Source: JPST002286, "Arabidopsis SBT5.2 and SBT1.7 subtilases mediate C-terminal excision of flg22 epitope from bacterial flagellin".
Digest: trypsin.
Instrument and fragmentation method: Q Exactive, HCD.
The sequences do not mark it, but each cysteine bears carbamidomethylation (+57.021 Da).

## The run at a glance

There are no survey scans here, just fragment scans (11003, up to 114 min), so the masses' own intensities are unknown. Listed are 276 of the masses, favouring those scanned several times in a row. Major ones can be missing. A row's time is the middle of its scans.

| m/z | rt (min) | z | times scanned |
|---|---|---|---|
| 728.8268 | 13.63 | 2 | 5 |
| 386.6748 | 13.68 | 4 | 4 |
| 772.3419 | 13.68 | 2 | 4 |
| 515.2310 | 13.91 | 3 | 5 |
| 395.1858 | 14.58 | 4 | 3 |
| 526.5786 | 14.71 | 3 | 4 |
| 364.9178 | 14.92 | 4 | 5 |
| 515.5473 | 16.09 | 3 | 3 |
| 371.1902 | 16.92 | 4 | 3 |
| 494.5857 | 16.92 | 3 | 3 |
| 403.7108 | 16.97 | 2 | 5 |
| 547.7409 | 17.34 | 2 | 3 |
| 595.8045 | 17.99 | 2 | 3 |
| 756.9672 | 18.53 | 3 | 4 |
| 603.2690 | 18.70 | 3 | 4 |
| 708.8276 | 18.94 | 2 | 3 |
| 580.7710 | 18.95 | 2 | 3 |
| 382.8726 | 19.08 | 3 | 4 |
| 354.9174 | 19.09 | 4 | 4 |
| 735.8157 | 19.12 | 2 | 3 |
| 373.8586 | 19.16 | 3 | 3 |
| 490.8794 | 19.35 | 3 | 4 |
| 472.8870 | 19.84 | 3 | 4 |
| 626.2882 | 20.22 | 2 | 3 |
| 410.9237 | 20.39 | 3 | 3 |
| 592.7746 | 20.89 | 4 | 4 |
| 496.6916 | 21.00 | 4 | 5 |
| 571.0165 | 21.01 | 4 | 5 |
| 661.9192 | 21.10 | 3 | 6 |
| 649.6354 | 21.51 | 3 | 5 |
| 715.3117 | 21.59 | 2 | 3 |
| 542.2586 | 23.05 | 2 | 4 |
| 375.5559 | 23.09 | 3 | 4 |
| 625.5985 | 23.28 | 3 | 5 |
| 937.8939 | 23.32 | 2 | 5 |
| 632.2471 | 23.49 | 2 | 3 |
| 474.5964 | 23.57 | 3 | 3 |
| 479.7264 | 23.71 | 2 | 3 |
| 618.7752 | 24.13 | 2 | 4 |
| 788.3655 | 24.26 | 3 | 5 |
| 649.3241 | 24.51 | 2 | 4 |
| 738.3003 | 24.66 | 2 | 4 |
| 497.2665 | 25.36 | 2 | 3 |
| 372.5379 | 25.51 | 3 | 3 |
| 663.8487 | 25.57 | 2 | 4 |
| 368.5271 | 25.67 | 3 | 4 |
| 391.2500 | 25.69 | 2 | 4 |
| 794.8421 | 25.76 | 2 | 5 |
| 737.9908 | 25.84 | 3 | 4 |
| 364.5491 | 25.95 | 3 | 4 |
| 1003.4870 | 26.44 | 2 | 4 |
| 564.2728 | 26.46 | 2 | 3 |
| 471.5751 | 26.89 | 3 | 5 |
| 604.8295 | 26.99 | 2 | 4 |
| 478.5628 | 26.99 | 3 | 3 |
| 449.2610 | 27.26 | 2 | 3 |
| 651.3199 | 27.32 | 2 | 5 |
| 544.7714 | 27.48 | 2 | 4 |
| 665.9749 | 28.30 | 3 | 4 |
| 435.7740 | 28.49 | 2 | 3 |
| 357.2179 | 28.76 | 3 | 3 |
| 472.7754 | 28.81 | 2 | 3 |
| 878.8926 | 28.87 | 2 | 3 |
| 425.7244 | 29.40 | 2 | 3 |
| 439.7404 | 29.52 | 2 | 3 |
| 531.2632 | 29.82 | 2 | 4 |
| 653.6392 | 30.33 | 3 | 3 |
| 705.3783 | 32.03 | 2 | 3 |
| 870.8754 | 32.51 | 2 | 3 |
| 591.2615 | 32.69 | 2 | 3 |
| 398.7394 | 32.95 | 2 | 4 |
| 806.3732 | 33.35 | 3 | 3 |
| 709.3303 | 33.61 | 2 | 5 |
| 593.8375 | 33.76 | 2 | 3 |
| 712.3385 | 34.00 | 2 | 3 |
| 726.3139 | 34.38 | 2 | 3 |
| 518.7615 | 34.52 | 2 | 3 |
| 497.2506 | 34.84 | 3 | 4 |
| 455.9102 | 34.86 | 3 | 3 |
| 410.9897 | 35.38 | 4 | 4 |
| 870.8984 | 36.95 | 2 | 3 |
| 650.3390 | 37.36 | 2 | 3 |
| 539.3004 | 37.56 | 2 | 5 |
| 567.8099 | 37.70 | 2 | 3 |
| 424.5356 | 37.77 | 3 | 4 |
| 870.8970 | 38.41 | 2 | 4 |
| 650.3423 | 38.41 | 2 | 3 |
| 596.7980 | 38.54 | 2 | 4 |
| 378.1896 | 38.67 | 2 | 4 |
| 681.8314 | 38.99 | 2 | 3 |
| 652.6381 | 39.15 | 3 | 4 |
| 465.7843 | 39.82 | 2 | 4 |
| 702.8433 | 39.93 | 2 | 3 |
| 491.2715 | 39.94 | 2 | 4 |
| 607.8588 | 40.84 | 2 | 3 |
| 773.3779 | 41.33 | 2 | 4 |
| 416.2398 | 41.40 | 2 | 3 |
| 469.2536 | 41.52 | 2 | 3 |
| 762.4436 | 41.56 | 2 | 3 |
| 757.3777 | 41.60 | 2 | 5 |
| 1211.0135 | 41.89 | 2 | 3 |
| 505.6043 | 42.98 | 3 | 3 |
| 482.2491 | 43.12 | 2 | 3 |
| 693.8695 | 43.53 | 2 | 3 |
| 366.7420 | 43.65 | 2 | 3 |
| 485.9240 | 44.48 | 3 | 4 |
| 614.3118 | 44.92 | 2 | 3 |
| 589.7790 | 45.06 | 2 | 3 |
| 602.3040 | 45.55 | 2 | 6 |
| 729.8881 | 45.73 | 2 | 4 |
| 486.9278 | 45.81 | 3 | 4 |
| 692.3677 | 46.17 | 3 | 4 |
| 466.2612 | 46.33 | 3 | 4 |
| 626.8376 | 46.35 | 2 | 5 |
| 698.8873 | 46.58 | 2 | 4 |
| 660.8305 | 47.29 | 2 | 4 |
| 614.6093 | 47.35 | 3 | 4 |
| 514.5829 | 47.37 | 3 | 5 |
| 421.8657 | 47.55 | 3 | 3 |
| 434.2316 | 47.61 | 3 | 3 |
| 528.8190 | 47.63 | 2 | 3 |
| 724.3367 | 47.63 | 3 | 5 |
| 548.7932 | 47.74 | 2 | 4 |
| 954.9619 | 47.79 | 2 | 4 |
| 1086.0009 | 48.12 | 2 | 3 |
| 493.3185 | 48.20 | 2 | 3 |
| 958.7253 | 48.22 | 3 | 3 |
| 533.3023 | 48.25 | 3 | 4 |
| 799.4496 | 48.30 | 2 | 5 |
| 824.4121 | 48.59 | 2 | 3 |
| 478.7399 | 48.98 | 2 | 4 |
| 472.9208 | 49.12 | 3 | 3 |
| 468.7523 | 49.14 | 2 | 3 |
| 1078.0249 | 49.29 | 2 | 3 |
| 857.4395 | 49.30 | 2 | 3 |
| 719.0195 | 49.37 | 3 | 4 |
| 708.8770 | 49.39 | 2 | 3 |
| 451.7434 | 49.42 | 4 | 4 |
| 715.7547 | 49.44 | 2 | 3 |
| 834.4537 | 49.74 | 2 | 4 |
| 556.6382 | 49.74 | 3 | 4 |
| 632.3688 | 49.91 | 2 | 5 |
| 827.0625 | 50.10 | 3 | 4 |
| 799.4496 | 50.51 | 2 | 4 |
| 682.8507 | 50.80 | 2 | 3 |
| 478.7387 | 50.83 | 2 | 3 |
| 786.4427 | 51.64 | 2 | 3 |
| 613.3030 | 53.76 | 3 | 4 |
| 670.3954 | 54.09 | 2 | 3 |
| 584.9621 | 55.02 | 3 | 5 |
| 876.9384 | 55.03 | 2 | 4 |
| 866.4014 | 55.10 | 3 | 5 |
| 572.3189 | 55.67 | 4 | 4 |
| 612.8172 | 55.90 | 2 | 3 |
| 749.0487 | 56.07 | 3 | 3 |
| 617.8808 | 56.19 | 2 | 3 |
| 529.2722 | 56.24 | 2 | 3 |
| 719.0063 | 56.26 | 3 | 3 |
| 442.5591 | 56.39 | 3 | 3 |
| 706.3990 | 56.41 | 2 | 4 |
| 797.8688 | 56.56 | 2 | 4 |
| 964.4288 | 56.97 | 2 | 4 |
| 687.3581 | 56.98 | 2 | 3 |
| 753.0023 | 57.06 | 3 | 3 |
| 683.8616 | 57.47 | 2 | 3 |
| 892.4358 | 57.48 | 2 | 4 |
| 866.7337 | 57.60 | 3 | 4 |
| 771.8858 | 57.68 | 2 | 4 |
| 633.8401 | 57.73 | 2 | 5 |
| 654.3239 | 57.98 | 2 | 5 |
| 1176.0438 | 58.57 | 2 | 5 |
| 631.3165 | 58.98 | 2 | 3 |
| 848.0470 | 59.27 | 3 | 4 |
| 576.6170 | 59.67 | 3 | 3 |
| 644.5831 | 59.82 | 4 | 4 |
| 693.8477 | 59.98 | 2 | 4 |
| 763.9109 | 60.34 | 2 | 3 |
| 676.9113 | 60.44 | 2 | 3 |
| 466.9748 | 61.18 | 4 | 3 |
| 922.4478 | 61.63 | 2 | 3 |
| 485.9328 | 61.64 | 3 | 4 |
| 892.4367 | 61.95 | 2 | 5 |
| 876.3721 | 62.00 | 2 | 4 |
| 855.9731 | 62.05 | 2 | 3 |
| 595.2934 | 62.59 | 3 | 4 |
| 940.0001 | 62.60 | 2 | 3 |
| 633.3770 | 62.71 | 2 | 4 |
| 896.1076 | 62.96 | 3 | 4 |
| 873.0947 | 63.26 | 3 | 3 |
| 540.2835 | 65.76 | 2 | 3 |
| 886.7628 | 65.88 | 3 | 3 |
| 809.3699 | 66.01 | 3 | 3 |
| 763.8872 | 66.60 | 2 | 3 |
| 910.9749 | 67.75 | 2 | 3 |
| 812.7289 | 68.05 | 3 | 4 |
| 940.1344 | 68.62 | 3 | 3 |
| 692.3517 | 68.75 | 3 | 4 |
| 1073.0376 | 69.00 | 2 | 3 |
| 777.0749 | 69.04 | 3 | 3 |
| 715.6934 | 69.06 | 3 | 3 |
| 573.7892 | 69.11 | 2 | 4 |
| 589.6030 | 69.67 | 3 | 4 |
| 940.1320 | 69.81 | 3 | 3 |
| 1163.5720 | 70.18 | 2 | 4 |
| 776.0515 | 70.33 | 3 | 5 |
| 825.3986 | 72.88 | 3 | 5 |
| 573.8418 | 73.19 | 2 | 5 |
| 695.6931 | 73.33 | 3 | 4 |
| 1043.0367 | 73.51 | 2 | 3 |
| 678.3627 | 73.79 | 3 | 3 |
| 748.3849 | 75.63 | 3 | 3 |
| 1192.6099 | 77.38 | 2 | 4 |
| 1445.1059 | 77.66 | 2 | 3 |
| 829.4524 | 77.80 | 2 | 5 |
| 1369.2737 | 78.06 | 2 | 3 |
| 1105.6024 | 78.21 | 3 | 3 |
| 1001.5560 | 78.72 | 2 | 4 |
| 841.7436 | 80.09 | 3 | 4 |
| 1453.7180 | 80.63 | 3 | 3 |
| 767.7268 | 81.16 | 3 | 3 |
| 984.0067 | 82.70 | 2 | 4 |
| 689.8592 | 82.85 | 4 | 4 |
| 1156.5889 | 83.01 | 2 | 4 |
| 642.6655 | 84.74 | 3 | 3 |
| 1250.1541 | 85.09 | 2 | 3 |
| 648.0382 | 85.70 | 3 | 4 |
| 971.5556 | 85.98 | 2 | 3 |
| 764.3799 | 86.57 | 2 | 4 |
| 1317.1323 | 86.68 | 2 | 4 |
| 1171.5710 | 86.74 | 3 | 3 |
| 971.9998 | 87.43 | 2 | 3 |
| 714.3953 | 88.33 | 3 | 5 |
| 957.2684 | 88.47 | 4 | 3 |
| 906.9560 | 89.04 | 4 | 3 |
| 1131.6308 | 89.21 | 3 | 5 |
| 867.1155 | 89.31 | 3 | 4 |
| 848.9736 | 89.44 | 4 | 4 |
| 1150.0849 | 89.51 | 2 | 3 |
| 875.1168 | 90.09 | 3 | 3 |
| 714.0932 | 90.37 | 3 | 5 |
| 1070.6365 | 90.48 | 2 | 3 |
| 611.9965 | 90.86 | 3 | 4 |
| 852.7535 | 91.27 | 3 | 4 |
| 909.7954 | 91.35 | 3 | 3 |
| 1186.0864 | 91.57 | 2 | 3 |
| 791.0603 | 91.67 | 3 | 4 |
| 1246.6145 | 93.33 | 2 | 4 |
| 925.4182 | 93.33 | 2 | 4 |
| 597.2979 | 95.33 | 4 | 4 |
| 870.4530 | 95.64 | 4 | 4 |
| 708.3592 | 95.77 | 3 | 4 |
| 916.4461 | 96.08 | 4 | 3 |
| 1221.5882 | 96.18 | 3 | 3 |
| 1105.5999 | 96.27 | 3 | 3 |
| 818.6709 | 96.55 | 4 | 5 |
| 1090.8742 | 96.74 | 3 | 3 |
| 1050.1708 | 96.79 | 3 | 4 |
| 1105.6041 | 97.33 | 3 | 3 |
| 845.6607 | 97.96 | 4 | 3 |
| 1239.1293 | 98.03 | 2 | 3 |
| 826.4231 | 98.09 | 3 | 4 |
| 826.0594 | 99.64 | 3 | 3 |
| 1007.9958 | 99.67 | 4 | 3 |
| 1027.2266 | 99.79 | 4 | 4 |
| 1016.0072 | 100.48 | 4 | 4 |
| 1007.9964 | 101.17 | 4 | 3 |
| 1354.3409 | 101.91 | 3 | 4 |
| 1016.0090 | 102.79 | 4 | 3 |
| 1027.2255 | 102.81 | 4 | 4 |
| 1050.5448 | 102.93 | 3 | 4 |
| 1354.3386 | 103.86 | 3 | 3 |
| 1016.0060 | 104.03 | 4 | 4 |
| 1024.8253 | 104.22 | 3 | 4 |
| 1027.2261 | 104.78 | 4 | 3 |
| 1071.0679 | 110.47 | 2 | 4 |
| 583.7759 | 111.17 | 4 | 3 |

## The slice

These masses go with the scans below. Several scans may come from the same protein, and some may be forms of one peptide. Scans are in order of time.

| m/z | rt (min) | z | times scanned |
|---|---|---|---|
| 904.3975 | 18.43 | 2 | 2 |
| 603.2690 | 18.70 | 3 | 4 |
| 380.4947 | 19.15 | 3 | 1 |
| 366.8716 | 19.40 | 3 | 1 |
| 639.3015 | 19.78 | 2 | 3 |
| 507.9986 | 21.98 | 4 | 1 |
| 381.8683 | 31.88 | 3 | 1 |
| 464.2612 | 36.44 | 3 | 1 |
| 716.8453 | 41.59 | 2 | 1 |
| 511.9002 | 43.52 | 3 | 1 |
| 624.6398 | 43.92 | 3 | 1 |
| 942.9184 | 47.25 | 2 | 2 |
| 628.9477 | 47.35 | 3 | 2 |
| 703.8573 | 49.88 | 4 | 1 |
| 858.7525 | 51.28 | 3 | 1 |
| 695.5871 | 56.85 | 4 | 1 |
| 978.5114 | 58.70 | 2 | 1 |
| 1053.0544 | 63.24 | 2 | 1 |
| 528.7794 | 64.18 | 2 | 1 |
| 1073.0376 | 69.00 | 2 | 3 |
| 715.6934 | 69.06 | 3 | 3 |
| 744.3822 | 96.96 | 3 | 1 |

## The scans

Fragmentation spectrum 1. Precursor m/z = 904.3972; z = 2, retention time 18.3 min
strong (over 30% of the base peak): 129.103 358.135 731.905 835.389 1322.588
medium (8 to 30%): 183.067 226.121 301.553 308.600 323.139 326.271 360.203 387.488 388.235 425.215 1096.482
Ion assignments:
425.215 y3 +YSR
835.389 y7
1096.482 y9 +TC
1322.588 y11 +PE
358.135 b4
Peptide: GANDKPETCPPTDYSR, probability 0.90

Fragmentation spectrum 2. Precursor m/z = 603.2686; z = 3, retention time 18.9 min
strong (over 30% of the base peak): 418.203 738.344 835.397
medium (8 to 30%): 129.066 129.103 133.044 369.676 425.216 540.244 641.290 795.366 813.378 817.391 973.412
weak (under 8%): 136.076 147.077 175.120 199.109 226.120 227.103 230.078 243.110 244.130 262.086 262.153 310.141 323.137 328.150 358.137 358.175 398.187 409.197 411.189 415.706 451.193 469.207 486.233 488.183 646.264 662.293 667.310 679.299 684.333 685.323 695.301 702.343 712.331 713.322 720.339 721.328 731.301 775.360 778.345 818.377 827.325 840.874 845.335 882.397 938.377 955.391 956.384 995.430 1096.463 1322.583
The same neutral mass as scan 1, in a different charge state. Shared peaks include that scan's b4, y3, y7 and y11.
Ion assignments:
175.120 y1 +R
262.153 y2 +S
425.216 y3 +Y
540.244 y4 +D
641.290 y5 +T
738.344 y6 +P
369.676 y6 2+
835.397 y7 +P
418.203 y7 2+
995.430 y8 +C
1322.583 y11 +PET
129.066 b2 +GA
243.110 b3 +N
358.137 b4 +D
486.233 b5 +K
712.331 b7 +PE
813.378 b8 +T
973.412 b9 +C
720.339 y6-H2O
817.391 y7-H2O
818.377 y7-NH3
409.197 y7-H2O 2+
469.207 b5-NH3
695.301 b7-NH3
795.366 b8-H2O
398.187 b8-H2O 2+
955.391 b9-H2O
956.384 b9-NH3
684.333 a7
199.109 int(PT)
227.103 int(PE)
230.078 int(ND)
244.130 int(DK)
262.086 int(TC)
310.141 int(PET-H2O)
328.150 int(PET)
358.175 int(NDK)
411.189 int(PPTD)
488.183 int(PETC)
133.044 Imm-C(cam)
136.076 Imm-Y
Peptide: GANDKPETCPPTDYSR, probability 0.99

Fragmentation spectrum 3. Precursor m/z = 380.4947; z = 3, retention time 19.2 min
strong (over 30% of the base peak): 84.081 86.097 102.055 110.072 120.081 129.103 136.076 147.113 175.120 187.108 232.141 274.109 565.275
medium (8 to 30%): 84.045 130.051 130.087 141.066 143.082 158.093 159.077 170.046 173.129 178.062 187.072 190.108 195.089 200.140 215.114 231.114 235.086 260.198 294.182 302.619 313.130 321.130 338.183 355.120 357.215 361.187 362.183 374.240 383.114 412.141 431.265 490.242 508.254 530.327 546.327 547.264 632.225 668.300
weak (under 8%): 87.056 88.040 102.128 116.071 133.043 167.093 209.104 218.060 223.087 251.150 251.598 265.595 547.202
Ion assignments:
175.120 y1 +R
232.141 y2 +G
190.108 y3 2+ +F
508.254 y4 +E
565.275 y5 +G
195.089 b2 +GH
355.120 b3 +C
178.062 b3 2+
412.141 b4 +G
632.225 b6 +YG
158.093 y1-NH3
215.114 y2-NH3
362.183 y3-NH3
490.242 y4-H2O
547.264 y5-H2O
167.093 a2
159.077 int(GE-CO)
187.072 int(GE)
218.060 int(CG)
84.045 Imm-E-H2O
102.055 Imm-E
110.072 Imm-H
120.081 Imm-F
133.043 Imm-C(cam)
136.076 Imm-Y
Peptide: GHCGYGEFGR, probability 0.99

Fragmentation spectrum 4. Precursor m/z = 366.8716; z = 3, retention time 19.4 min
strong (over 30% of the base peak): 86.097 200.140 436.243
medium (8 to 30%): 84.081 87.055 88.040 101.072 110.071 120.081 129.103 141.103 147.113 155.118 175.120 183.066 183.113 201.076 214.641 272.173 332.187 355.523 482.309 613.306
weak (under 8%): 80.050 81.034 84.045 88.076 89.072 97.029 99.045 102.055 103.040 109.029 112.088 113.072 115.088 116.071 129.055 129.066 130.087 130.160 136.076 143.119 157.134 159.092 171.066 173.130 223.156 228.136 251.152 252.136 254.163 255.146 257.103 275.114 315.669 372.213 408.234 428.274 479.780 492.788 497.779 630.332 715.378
Ion assignments:
175.120 y1 +R
272.173 y2 +P
428.274 y3 +R
214.641 y3 2+
630.332 y5 +SD
315.669 y5 2+
372.213 y6 2+ +L
436.243 y8 2+ +GA
492.788 y9 2+ +I
228.136 b2 +NI
254.163 y2-H2O
255.146 y2-NH3
613.306 y5-NH3
87.055 a1
200.140 a2
101.072 int(GA-CO)
129.066 int(GA)
86.097 Imm-L/I
88.040 Imm-D
112.088 Imm-R-NH3
Peptide: NIGALSDRPR, probability 0.99

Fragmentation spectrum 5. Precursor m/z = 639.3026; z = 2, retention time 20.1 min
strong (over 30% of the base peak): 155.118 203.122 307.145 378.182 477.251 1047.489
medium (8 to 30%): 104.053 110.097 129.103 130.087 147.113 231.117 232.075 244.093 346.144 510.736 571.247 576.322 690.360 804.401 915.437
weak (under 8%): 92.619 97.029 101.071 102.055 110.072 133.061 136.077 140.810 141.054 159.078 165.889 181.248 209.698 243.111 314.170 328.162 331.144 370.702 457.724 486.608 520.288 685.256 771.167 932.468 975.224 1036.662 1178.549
Ion assignments:
147.113 y1 +K
307.145 y2 +C
378.182 y3 +A
477.251 y4 +V
576.322 y5 +V
690.360 y6 +N
804.401 y7 +N
932.468 y8 +Q
1047.489 y9 +D
1178.549 y10 +M
231.117 b2 +VM
346.144 b3 +D
129.103 y1-H2O
130.087 y1-NH3
915.437 y8-NH3
685.256 b6-NH3
203.122 a2
232.075 int(AC)
243.111 int(QN)
244.093 int(DQ)
328.162 int(NNV)
331.144 int(VAC)
101.071 Imm-Q
104.053 Imm-M
Peptide: VMDQNNVVACK, probability 0.99

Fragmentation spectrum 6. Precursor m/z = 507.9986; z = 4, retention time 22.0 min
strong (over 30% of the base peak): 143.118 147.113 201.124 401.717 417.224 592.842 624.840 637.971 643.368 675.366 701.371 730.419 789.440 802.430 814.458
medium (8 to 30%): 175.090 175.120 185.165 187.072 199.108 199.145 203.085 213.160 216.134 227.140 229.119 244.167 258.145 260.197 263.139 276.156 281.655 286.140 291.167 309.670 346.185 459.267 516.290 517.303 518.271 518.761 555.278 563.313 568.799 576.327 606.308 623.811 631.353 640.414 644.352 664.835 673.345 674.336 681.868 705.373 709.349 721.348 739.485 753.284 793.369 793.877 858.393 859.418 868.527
Ion assignments:
147.113 y1 +K
291.167 y3 +GS
606.308 y6 +SEV
721.348 y7 +D
858.393 y8 +H
793.369 y14 2+
229.119 b2 +VE
216.134 y2-H2O
555.278 b5-H2O
201.124 a2
793.877 y14 2+ iso1
Peptide: VESKEEVEQLHDSEVGSK, probability 0.90
Likely co-fragmented peptide: AMIGQVAGGGR/2 at m/z 508.77, with y1 175.120, b2 203.085, y4 346.185, y5 417.224, y6 516.290, y7 644.352, y8 701.371, y9 814.458

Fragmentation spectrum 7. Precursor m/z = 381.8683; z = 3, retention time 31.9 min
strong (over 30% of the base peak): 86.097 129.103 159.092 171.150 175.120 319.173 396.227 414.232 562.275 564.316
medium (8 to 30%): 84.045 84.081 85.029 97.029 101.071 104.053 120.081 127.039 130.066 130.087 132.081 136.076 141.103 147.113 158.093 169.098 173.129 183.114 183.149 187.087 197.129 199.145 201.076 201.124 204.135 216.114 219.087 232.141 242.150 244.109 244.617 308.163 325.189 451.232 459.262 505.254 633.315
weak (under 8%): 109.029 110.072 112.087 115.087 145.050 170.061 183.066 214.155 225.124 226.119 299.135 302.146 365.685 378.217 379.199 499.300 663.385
Ion assignments:
175.120 y1 +R
232.141 y2 +G
319.173 y3 +S
505.254 y4 +W
562.275 y5 +G
633.315 y6 +A
365.685 y7 2+ +P
242.150 b2 +QL
414.232 b4 +TA
158.093 y1-NH3
302.146 y3-NH3
244.617 y4-NH3 2+
225.124 b2-NH3
325.189 b3-H2O
396.227 b4-H2O
564.316 b6-H2O
101.071 a1
214.155 a2
141.103 int(AP-CO)
169.098 int(AP)
216.114 int(GW-CO)
226.119 int(PAG)
244.109 int(GW)
84.045 Imm-Q-NH3
86.097 Imm-L/I
112.087 Imm-R-NH3
159.092 Imm-W
Peptide: QLTAPAGWSGR, probability 0.99

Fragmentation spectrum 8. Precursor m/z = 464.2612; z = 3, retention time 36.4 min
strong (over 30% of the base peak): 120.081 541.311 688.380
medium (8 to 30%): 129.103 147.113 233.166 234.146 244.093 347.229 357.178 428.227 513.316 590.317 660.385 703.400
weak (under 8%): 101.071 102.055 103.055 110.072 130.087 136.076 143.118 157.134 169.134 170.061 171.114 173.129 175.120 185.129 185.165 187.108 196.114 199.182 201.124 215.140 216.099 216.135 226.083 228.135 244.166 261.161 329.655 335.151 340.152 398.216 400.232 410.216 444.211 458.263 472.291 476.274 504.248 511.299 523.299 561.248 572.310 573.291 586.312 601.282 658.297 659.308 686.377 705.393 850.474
Ion assignments:
147.113 y1 +K
234.146 y2 +S
347.229 y3 +L
476.274 y4 +E
590.317 y5 +N
703.400 y6 +I
850.474 y7 +F
428.227 b4
541.311 b5 +L
688.380 b6 +F
129.103 y1-H2O
130.087 y1-NH3
216.135 y2-H2O
458.263 y4-H2O
572.310 y5-H2O
573.291 y5-NH3
686.377 y6-NH3
410.216 b4-H2O
523.299 b5-H2O
400.232 a4
513.316 a5
660.385 a6
173.129 int(SL-CO)
201.124 int(SL)
216.099 int(NE-CO)
226.083 int(NE-H2O)
228.135 int(IN)
233.166 int(LF-CO)
244.093 int(NE)
261.161 int(LF)
357.178 int(INE)
444.211 int(NELS)
504.248 int(FINE)
102.055 Imm-E
120.081 Imm-F
Peptide: RPSSLFINELSK, probability 0.99

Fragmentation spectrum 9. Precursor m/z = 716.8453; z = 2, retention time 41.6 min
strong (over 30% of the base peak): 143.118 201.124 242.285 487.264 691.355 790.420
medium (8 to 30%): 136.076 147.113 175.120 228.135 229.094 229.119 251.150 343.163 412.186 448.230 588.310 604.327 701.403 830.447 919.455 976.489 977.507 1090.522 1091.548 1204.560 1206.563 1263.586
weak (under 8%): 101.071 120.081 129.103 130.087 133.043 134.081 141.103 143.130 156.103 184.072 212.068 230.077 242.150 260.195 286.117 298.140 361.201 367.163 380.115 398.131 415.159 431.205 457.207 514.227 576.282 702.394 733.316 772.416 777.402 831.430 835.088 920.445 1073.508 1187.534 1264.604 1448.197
Ion assignments:
175.120 y1 +R
361.201 y2 +W
448.230 y3 +S
604.327 y5 +GV
691.355 y6 +S
790.420 y7 +V
919.455 y8 +E
976.489 y9 +G
1090.522 y10 +N
1204.560 y11 +N
229.119 b2 +DI
343.163 b3 +N
457.207 b4 +N
514.227 b5 +G
431.205 y3-NH3
772.416 y7-H2O
1073.508 y10-NH3
1187.534 y11-NH3
201.124 a2
286.117 int(NNG)
415.159 int(NNGE)
Peptide: DINNGEVSGVSWR, probability 0.99

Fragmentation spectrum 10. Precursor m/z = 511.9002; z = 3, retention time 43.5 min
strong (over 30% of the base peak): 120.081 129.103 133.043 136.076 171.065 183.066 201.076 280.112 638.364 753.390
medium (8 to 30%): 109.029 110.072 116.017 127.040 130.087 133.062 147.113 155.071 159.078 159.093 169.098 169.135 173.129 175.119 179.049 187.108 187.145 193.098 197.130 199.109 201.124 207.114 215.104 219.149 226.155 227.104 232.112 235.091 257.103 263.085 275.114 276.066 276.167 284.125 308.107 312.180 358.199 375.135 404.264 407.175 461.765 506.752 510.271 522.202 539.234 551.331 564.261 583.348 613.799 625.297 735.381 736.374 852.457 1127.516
Ion assignments:
147.113 y1 +K
404.264 y3 +TR
551.331 y4 +F
276.167 y4 2+
638.364 y5 +S
753.390 y6 +D
852.457 y7 +V
506.752 y8 2+ +C
1127.516 y9 +D
564.261 y9 2+
613.799 y10 2+ +V
308.107 b2 +CF
407.175 b3 +V
522.202 b4 +D
129.103 y1-H2O
130.087 y1-NH3
735.381 y6-H2O
133.043 a1
280.112 a2
187.108 int(VD-CO)
215.104 int(VD)
276.066 int(DC)
375.135 int(VDC)
120.081 Imm-F
Peptide: CFVDCVDSFTRK, probability 0.99

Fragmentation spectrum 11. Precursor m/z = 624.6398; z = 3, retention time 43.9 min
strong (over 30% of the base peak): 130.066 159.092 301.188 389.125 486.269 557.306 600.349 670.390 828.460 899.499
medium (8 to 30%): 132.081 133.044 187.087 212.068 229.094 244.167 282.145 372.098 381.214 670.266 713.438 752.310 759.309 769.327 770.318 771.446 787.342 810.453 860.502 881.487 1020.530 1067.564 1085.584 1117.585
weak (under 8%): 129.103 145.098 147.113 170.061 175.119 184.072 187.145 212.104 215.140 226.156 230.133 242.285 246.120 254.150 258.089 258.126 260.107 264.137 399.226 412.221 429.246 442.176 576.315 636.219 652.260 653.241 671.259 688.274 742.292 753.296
Ion assignments:
147.113 y1 +K
244.167 y2 +P
301.188 y3 +G
429.246 y4 +Q
486.269 y5 +G
557.306 y6 +A
670.390 y7 +L
771.446 y8 +T
828.460 y9 +G
899.499 y10 +A
1085.584 y11 +W
229.094 b2 +NN
389.125 b3 +C
688.274 b6 +PTT
787.342 b7 +V
129.103 y1-H2O
226.156 y2-H2O
412.221 y4-NH3
810.453 y9-H2O
881.487 y10-H2O
1067.564 y11-H2O
212.068 b2-NH3
372.098 b3-NH3
670.266 b6-H2O
769.327 b7-H2O
770.318 b7-NH3
187.145 int(TL-CO)
215.140 int(TL)
258.089 int(CP)
258.126 int(WA)
399.226 int(PTTV)
133.044 Imm-C(cam)
159.092 Imm-W
Peptide: NNCPTTVWAGTLAGQGPK, probability 0.99

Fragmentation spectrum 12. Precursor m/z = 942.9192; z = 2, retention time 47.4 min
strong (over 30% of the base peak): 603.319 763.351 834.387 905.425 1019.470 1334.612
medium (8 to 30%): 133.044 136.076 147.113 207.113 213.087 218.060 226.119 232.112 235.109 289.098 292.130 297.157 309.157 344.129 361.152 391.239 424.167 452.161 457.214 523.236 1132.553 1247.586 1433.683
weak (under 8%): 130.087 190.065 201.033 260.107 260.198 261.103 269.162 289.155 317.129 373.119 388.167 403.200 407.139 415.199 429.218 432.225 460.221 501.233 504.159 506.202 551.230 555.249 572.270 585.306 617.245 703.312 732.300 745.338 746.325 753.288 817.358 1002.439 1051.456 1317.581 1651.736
Ion assignments:
147.113 y1 +K
260.198 y2 +L
391.239 y3 +M
603.319 y5 +PD
763.351 y6 +C
834.387 y7 +A
905.425 y8 +A
1019.470 y9 +N
1132.553 y10 +L
1247.586 y11 +D
1334.612 y12 +S
1433.683 y13 +V
235.109 b2 +YA
292.130 b3 +G
452.161 b4 +C
551.230 b5 +V
753.288 b7 +SD
1051.456 b10 +LNA
130.087 y1-NH3
585.306 y5-H2O
745.338 y6-H2O
746.325 y6-NH3
817.358 y7-NH3
1002.439 y9-NH3
501.233 y9-H2O 2+
1317.581 y12-NH3
207.113 a2
424.167 a4
523.236 a5
190.065 int(GC-CO)
213.087 int(PD)
218.060 int(GC)
232.112 int(CV-CO)
260.107 int(CV)
289.098 int(AGC)
317.129 int(GCV)
344.129 int(PDM)
373.119 int(CPD)
388.167 int(AGCV)
457.214 int(PDML)
504.159 int(CPDM)
133.044 Imm-C(cam)
136.076 Imm-Y
Peptide: YAGCVSDLNAACPDMLK, probability 0.99

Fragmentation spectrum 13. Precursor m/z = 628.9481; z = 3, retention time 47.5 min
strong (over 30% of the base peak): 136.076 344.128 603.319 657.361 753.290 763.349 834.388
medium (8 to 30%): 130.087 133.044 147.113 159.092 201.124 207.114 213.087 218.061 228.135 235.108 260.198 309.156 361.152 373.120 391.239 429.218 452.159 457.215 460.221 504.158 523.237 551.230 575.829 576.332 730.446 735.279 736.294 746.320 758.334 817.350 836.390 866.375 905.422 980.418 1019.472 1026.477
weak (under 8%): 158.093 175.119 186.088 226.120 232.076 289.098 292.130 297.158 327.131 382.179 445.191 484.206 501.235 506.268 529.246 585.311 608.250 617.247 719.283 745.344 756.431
Same neutral mass as scan 12, in a different charge state and at about the same time. Shared peaks include that scan's y1, y2, y3, y5, y6, y7, y8 and y9.
Ion assignments:
147.113 y1 +K
260.198 y2 +L
391.239 y3 +M
506.268 y4 +D
603.319 y5 +P
763.349 y6 +C
382.179 y6 2+
834.388 y7 +A
905.422 y8 +A
1019.472 y9 +N
235.108 b2 +YA
292.130 b3 +G
452.159 b4 +C
551.230 b5 +V
753.290 b7 +SD
866.375 b8 +L
980.418 b9 +N
130.087 y1-NH3
585.311 y5-H2O
745.344 y6-H2O
746.320 y6-NH3
501.235 y9-H2O 2+
735.279 b7-H2O
207.114 a2
523.237 a5
158.093 int(NA-CO)
186.088 int(NA)
213.087 int(PD)
228.135 int(LN)
232.076 int(AC)
289.098 int(AGC)
344.128 int(PDM)
373.120 int(CPD)
457.215 int(PDML)
504.158 int(CPDM)
133.044 Imm-C(cam)
136.076 Imm-Y
Peptide: YAGCVSDLNAACPDMLK, probability 0.99
Likely co-fragmented peptide: CGINYQPPTVVPGGDLAK/3 at m/z 629.32, with b2 218.061, b4 445.191, b5 608.250, y7 657.361, y8 756.431

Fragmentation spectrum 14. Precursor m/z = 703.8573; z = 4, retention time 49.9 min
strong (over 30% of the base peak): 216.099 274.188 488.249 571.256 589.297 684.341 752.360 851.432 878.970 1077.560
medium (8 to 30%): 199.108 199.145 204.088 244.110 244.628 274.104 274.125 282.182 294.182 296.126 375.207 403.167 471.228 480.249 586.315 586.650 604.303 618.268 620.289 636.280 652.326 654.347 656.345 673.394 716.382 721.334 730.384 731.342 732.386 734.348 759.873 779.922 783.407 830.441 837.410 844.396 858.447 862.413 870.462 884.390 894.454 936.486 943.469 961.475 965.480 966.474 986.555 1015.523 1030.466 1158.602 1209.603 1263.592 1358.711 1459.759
Ion assignments:
294.182 y2 +FK
730.384 y6
858.447 y7 +Q
986.555 y8 +K
1158.602 y10 +GD
1358.711 y12 +SL
1459.759 y13 +T
779.922 y14 2+ +V
830.441 y15 2+ +T
878.970 y16 2+ +P
586.315 y16 3+
936.486 y17 2+ +D
1015.523 y19 2+ +SA
274.125 b2 +LC
403.167 b3 +E
571.256 b5 +PA
684.341 b6 +L
783.407 b7 +V
870.462 y16-NH3 2+
656.345 a6
274.104 int(SAD)
282.182 int(PAL)
586.650 y16 3+ iso1
Peptide: LCEPALVSADPTVTSLGDKQEAHVFK, probability 0.99

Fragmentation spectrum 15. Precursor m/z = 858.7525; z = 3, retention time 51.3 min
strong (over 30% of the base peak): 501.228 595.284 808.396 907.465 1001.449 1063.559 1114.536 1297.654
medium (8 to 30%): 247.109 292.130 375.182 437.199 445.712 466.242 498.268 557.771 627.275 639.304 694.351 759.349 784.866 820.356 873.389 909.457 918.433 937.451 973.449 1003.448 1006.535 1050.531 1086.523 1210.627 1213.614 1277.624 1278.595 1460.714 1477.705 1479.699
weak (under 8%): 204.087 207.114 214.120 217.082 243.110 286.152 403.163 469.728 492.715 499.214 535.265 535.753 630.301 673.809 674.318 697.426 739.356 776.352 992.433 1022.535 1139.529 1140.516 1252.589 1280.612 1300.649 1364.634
Ion assignments:
466.242 y3 +YQR
595.284 y4 +E
694.351 y5 +V
808.396 y6 +N
907.465 y7 +V
1006.535 y8 +V
1063.559 y9 +G
1210.627 y10 +F
1297.654 y11 +S
1460.714 y12 +Y
375.182 b3 +M(ox)AR
630.301 b6 +PGT
759.349 b7 +E
873.389 b8 +N
437.199 b8 2+
1001.449 b9 +Q
501.228 b9 2+
1114.536 b10 +L
557.771 b10 2+
639.304 b11 2+ +Y
1364.634 b12 +S
784.866 b14 2+ +FG
286.152 y2-NH3
937.451 b9-CH4SO
492.715 b9-NH3 2+
1050.531 b10-CH4SO
673.809 b12-H2O 2+
776.352 b14-NH3 2+
973.449 a9
214.120 int(VN)
243.110 int(NQ)
292.130 int(YQ)
499.214 int(PGTEN)
627.275 int(PGTENQ)
Peptide: M(ox)ARPGTENQLYSFGVVNVEYQR, probability 0.99

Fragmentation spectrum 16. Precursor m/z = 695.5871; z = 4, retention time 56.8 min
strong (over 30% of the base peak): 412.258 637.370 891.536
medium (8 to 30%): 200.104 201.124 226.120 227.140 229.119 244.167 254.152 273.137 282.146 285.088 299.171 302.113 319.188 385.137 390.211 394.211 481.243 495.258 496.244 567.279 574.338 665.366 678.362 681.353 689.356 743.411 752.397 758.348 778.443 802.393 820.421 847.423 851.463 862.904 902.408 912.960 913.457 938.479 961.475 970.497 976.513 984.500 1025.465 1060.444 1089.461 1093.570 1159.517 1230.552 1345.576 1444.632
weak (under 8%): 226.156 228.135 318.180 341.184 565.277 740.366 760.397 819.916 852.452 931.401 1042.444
Ion assignments:
244.167 y2 +PK
412.258 y4 +PA
637.370 y6 +PQ
319.188 y6 2+
752.397 y7 +D
938.479 y8 +W
200.104 b2 +QA
299.171 b3 +V
226.156 y2-H2O
227.140 y2-NH3
282.146 b3-NH3
495.258 b5-H2O
496.244 b5-NH3
567.279 b6-NH3
665.366 b7-H2O
862.904 b18-H2O 2+
228.135 int(IGG)
394.211 int(PQPA)
Peptide: QAVVDAVESGHIGGYSGDVWDPQPAPK, probability 0.90

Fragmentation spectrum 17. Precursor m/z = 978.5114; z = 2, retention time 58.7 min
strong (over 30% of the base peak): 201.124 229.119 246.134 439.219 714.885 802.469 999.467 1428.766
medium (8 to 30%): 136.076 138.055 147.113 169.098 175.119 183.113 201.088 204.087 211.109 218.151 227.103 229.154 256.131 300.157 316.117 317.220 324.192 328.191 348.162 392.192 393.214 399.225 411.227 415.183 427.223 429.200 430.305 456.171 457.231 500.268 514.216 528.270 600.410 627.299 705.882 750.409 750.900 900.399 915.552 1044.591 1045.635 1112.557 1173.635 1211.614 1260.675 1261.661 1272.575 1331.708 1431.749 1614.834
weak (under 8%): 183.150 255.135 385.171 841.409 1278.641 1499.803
Ion assignments:
147.113 y1 +K
218.151 y2 +A
317.220 y3 +V
430.305 y4 +I
600.410 y6 +AV
802.469 y8 +SD
915.552 y9 +I
1044.591 y10 +E
1173.635 y11 +E
1260.675 y12 +S
1331.708 y13 +A
1428.766 y14 +P
714.885 y14 2+
1499.803 y15 +A
750.409 y15 2+
1614.834 y16 +D
229.119 b2 +EV
457.231 b4 +LD
528.270 b5 +A
705.882 y14-H2O 2+
211.109 b2-H2O
324.192 b3-H2O
439.219 b4-H2O
201.124 a2
169.098 int(AP)
256.131 int(PAS)
300.157 int(LDA)
385.171 int(PASE)
399.225 int(VLDA)
514.216 int(PASEE)
627.299 int(PASEEI)
Peptide: EVLDAPASEEISDAVIVAK, probability 0.99

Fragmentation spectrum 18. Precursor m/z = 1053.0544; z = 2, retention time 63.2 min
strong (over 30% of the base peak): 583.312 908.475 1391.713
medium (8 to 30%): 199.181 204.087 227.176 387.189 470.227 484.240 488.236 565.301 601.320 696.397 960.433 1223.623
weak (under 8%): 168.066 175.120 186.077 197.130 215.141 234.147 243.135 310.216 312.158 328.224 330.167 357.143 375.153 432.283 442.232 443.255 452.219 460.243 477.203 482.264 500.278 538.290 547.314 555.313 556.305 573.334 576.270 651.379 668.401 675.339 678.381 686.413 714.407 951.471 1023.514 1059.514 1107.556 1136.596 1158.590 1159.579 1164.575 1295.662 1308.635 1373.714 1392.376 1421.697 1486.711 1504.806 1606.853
Ion assignments:
234.147 y2 +SK
432.283 y4 +VV
547.314 y5 +D
908.475 y8 +PTY
1023.514 y9 +D
1136.596 y10 +L
1223.623 y11 +S
1391.713 y13 +PA
1504.806 y14 +I
227.176 b2 +LI
500.278 b5 +GTD
601.320 b6 +T
714.407 b7 +I
1373.714 y13-H2O
482.264 b5-H2O
583.312 b6-H2O
696.397 b7-H2O
199.181 a2
686.413 a7
197.130 int(TI-H2O)
215.141 int(TI)
312.158 int(DTI-H2O)
330.167 int(DTI)
375.153 int(GTDT)
387.189 int(IGTD)
477.203 int(DPTY)
484.240 int(PASLD)
576.270 int(PTYDV)
675.339 int(PTYDVV)
Peptide: LIGTDTIPASLDPTYDVVSK, probability 0.98

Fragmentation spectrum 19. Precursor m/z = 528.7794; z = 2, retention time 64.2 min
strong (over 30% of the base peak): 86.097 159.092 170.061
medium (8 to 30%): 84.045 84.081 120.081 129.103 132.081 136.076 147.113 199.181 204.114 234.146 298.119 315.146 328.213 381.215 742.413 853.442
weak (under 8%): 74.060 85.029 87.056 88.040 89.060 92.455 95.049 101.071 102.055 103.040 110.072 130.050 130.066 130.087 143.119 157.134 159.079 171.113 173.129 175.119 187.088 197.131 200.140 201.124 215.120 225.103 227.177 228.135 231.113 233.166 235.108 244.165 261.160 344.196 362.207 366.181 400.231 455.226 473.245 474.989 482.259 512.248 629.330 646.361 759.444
Ion assignments:
147.113 y1 +K
234.146 y2 +S
381.215 y3 +F
482.259 y4 +T
629.330 y5 +F
742.413 y6 +L
315.146 b2 +WQ
129.103 y1-H2O
130.087 y1-NH3
853.442 y7-NH3
298.119 b2-NH3
400.231 a3
233.166 int(LF-CO)
235.108 int(FS)
261.160 int(LF)
344.196 int(LFT-H2O)
362.207 int(LFT)
74.060 Imm-T
84.045 Imm-Q-NH3
84.081 Imm-K-NH3
86.097 Imm-L/I
101.071 Imm-Q
120.081 Imm-F
159.092 Imm-W
Peptide: WQLFTFSK, probability 0.99

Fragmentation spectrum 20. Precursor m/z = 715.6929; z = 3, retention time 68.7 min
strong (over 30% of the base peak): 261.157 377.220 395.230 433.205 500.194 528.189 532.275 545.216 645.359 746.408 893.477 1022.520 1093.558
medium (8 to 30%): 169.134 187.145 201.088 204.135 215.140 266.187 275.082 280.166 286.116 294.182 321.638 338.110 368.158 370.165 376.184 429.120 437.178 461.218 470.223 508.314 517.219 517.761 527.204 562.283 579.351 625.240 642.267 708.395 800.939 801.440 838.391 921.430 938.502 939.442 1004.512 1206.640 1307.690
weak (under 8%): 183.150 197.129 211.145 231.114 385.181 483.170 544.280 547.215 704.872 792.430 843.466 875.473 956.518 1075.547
Ion assignments:
204.135 y2 +GK
261.157 y3 +G
376.184 y4 +D
433.205 y5 +G
532.275 y6 +V
645.359 y7 +L
746.408 y8 +T
893.477 y9 +F
1022.520 y10 +E
1093.558 y11 +A
1206.640 y12 +L
1307.690 y13 +T
800.939 y16 2+ +PPV
275.082 b2 +CN
545.216 b6
642.267 b7 +P
838.391 b9 +PV
939.442 b10 +T
875.473 y9-H2O
1004.512 y10-H2O
1075.547 y11-H2O
792.430 y16-NH3 2+
429.120 b5-NH3
527.204 b6-H2O
528.189 b6-NH3
625.240 b7-NH3
921.430 b10-H2O
517.219 a6
169.134 int(VP-CO)
187.145 int(TL-CO)
197.129 int(VP)
201.088 int(AE)
215.140 int(TL)
286.116 int(NGGG)
294.182 int(VPP)
395.230 int(PPVT)
508.314 int(PPVTL)
579.351 int(PPVTLA)
801.440 y16 2+ iso1
Peptide: CNGGGVPPVTLAEFTLVGDGGK, probability 0.99

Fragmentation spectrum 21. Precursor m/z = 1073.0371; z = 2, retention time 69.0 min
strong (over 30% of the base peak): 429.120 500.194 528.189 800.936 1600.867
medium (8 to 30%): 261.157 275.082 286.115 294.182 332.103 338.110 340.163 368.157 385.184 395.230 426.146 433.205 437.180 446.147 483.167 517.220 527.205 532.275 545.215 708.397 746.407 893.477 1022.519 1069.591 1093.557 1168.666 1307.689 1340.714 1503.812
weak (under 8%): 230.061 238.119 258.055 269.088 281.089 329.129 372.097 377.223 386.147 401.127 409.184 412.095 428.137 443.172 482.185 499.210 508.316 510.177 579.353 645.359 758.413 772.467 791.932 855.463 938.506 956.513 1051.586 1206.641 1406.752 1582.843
Same neutral mass as scan 20, in a different charge state and at about the same time. Shared peaks include scan 20's y7, y8, y9, y10, y11, y12, y13 and y16 2+.
Ion assignments:
261.157 y3 +GGK
433.205 y5 +GD
532.275 y6 +V
645.359 y7 +L
746.407 y8 +T
893.477 y9 +F
1022.519 y10 +E
1093.557 y11 +A
1206.641 y12 +L
1307.689 y13 +T
1406.752 y14 +V
1503.812 y15 +P
1600.867 y16 +P
800.936 y16 2+
275.082 b2 +CN
332.103 b3 +G
446.147 b5 +GG
545.215 b6 +V
1582.843 y16-H2O
791.932 y16-H2O 2+
258.055 b2-NH3
372.097 b4-NH3
428.137 b5-H2O
429.120 b5-NH3
527.205 b6-H2O
528.189 b6-NH3
517.220 a6
286.115 int(NGGG)
294.182 int(VPP)
395.230 int(PPVT)
508.316 int(PPVTL)
579.353 int(PPVTLA)
Peptide: CNGGGVPPVTLAEFTLVGDGGK, probability 0.99

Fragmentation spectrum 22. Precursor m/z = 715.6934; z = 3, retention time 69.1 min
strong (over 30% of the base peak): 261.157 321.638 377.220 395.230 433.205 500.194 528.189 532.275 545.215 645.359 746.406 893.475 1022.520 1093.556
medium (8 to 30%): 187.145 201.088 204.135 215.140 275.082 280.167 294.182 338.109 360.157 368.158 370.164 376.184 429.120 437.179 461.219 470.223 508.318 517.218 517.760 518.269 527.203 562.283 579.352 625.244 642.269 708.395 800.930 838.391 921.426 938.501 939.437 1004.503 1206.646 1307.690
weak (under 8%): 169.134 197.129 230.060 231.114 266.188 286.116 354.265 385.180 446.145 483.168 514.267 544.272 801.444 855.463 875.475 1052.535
Same neutral mass as scan 21, in a different charge state and at about the same time. Recurring here: that scan's y7, y8, y9, y10, y11, y12, y13 and y16 2+.
Ion assignments:
204.135 y2 +GK
261.157 y3 +G
376.184 y4 +D
433.205 y5 +G
532.275 y6 +V
645.359 y7 +L
746.406 y8 +T
893.475 y9 +F
1022.520 y10 +E
1093.556 y11 +A
1206.646 y12 +L
1307.690 y13 +T
800.930 y16 2+ +PPV
275.082 b2 +CN
446.145 b5 +GGG
545.215 b6 +V
642.269 b7 +P
838.391 b9 +PV
939.437 b10 +T
514.267 y6-H2O
1004.503 y10-H2O
429.120 b5-NH3
527.203 b6-H2O
528.189 b6-NH3
625.244 b7-NH3
921.426 b10-H2O
517.218 a6
169.134 int(VP-CO)
187.145 int(TL-CO)
197.129 int(VP)
201.088 int(AE)
215.140 int(TL)
286.116 int(NGGG)
294.182 int(VPP)
395.230 int(PPVT)
508.318 int(PPVTL)
579.352 int(PPVTLA)
Peptide: CNGGGVPPVTLAEFTLVGDGGK, probability 0.99

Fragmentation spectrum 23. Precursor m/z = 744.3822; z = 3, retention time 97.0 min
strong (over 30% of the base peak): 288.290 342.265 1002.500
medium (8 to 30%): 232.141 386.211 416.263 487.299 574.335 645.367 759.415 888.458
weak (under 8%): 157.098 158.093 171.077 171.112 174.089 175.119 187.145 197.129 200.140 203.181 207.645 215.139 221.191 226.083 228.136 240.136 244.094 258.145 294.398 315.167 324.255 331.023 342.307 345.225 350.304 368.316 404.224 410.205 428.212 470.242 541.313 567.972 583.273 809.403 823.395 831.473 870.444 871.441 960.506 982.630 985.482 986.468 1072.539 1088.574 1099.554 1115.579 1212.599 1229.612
Ion assignments: -
Peptide: none found

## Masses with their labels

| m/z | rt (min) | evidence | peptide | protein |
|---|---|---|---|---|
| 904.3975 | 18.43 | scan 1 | GANDKPETCPPTDYSR | At1g75040 |
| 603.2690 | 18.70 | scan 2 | GANDKPETCPPTDYSR | At1g75040 |
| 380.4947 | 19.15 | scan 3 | GHCGYGEFGR | EXLB1 |
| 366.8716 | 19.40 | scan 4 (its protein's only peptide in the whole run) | NIGALSDRPR | ENGASE1 (rests on one peptide) |
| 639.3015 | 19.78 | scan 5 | VMDQNNVVACK | At1g75040 |
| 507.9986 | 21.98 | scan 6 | VESKEEVEQLHDSEVGSK | F9H16.4 |
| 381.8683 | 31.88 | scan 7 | QLTAPAGWSGR | At1g75040 |
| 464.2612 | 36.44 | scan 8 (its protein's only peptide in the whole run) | RPSSLFINELSK | MES2 (rests on one peptide) |
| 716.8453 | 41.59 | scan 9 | DINNGEVSGVSWR | EXLB1 |
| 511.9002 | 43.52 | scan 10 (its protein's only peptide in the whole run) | CFVDCVDSFTRK | TIM9 (rests on one peptide) |
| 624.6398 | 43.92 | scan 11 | NNCPTTVWAGTLAGQGPK | At1g75040 |
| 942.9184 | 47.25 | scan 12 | YAGCVSDLNAACPDMLK | At1g75040 |
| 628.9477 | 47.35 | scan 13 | YAGCVSDLNAACPDMLK | At1g75040 |
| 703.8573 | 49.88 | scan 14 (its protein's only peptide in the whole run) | LCEPALVSADPTVTSLGDKQEAHVFK | BGAL12 (rests on one peptide) |
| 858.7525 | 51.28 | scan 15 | M(ox)ARPGTENQLYSFGVVNVEYQR | EXLB1 |
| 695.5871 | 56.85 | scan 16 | QAVVDAVESGHIGGYSGDVWDPQPAPK | FDH1 |
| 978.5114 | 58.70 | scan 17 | EVLDAPASEEISDAVIVAK | F9H16.4 |
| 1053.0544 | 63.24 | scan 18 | LIGTDTIPASLDPTYDVVSK | CXE5 |
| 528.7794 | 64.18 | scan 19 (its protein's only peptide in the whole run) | WQLFTFSK | CRK13 (or a close relative) (rests on one peptide) |
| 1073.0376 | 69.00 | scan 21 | CNGGGVPPVTLAEFTLVGDGGK | At1g75040 |
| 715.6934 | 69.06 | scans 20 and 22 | CNGGGVPPVTLAEFTLVGDGGK | At1g75040 |
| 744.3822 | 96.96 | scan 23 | unknown | - |

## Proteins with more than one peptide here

- Scans 1, 2, 5, 7, 11, 12, 13, 20, 21 and 22: 6 peptides of Pathogenesis-related protein 5 (At1g75040, P28493, Arabidopsis thaliana). These scans cover residues 30-47, 62-72, 99-120, 148-175 and 190-205 of its 239 residues.
- Scans 3, 9 and 15: 3 peptides of Expansin-like B1 (EXLB1, O23547, Arabidopsis thaliana). These scans cover residues 46-68 and 120-141 of its 250 residues.
- Scans 6 and 17: 2 peptides of F9H16.4 protein (F9H16.4, Q9SYP0, Arabidopsis thaliana). These scans cover residues 166-183 and 435-453 of its 1498 residues.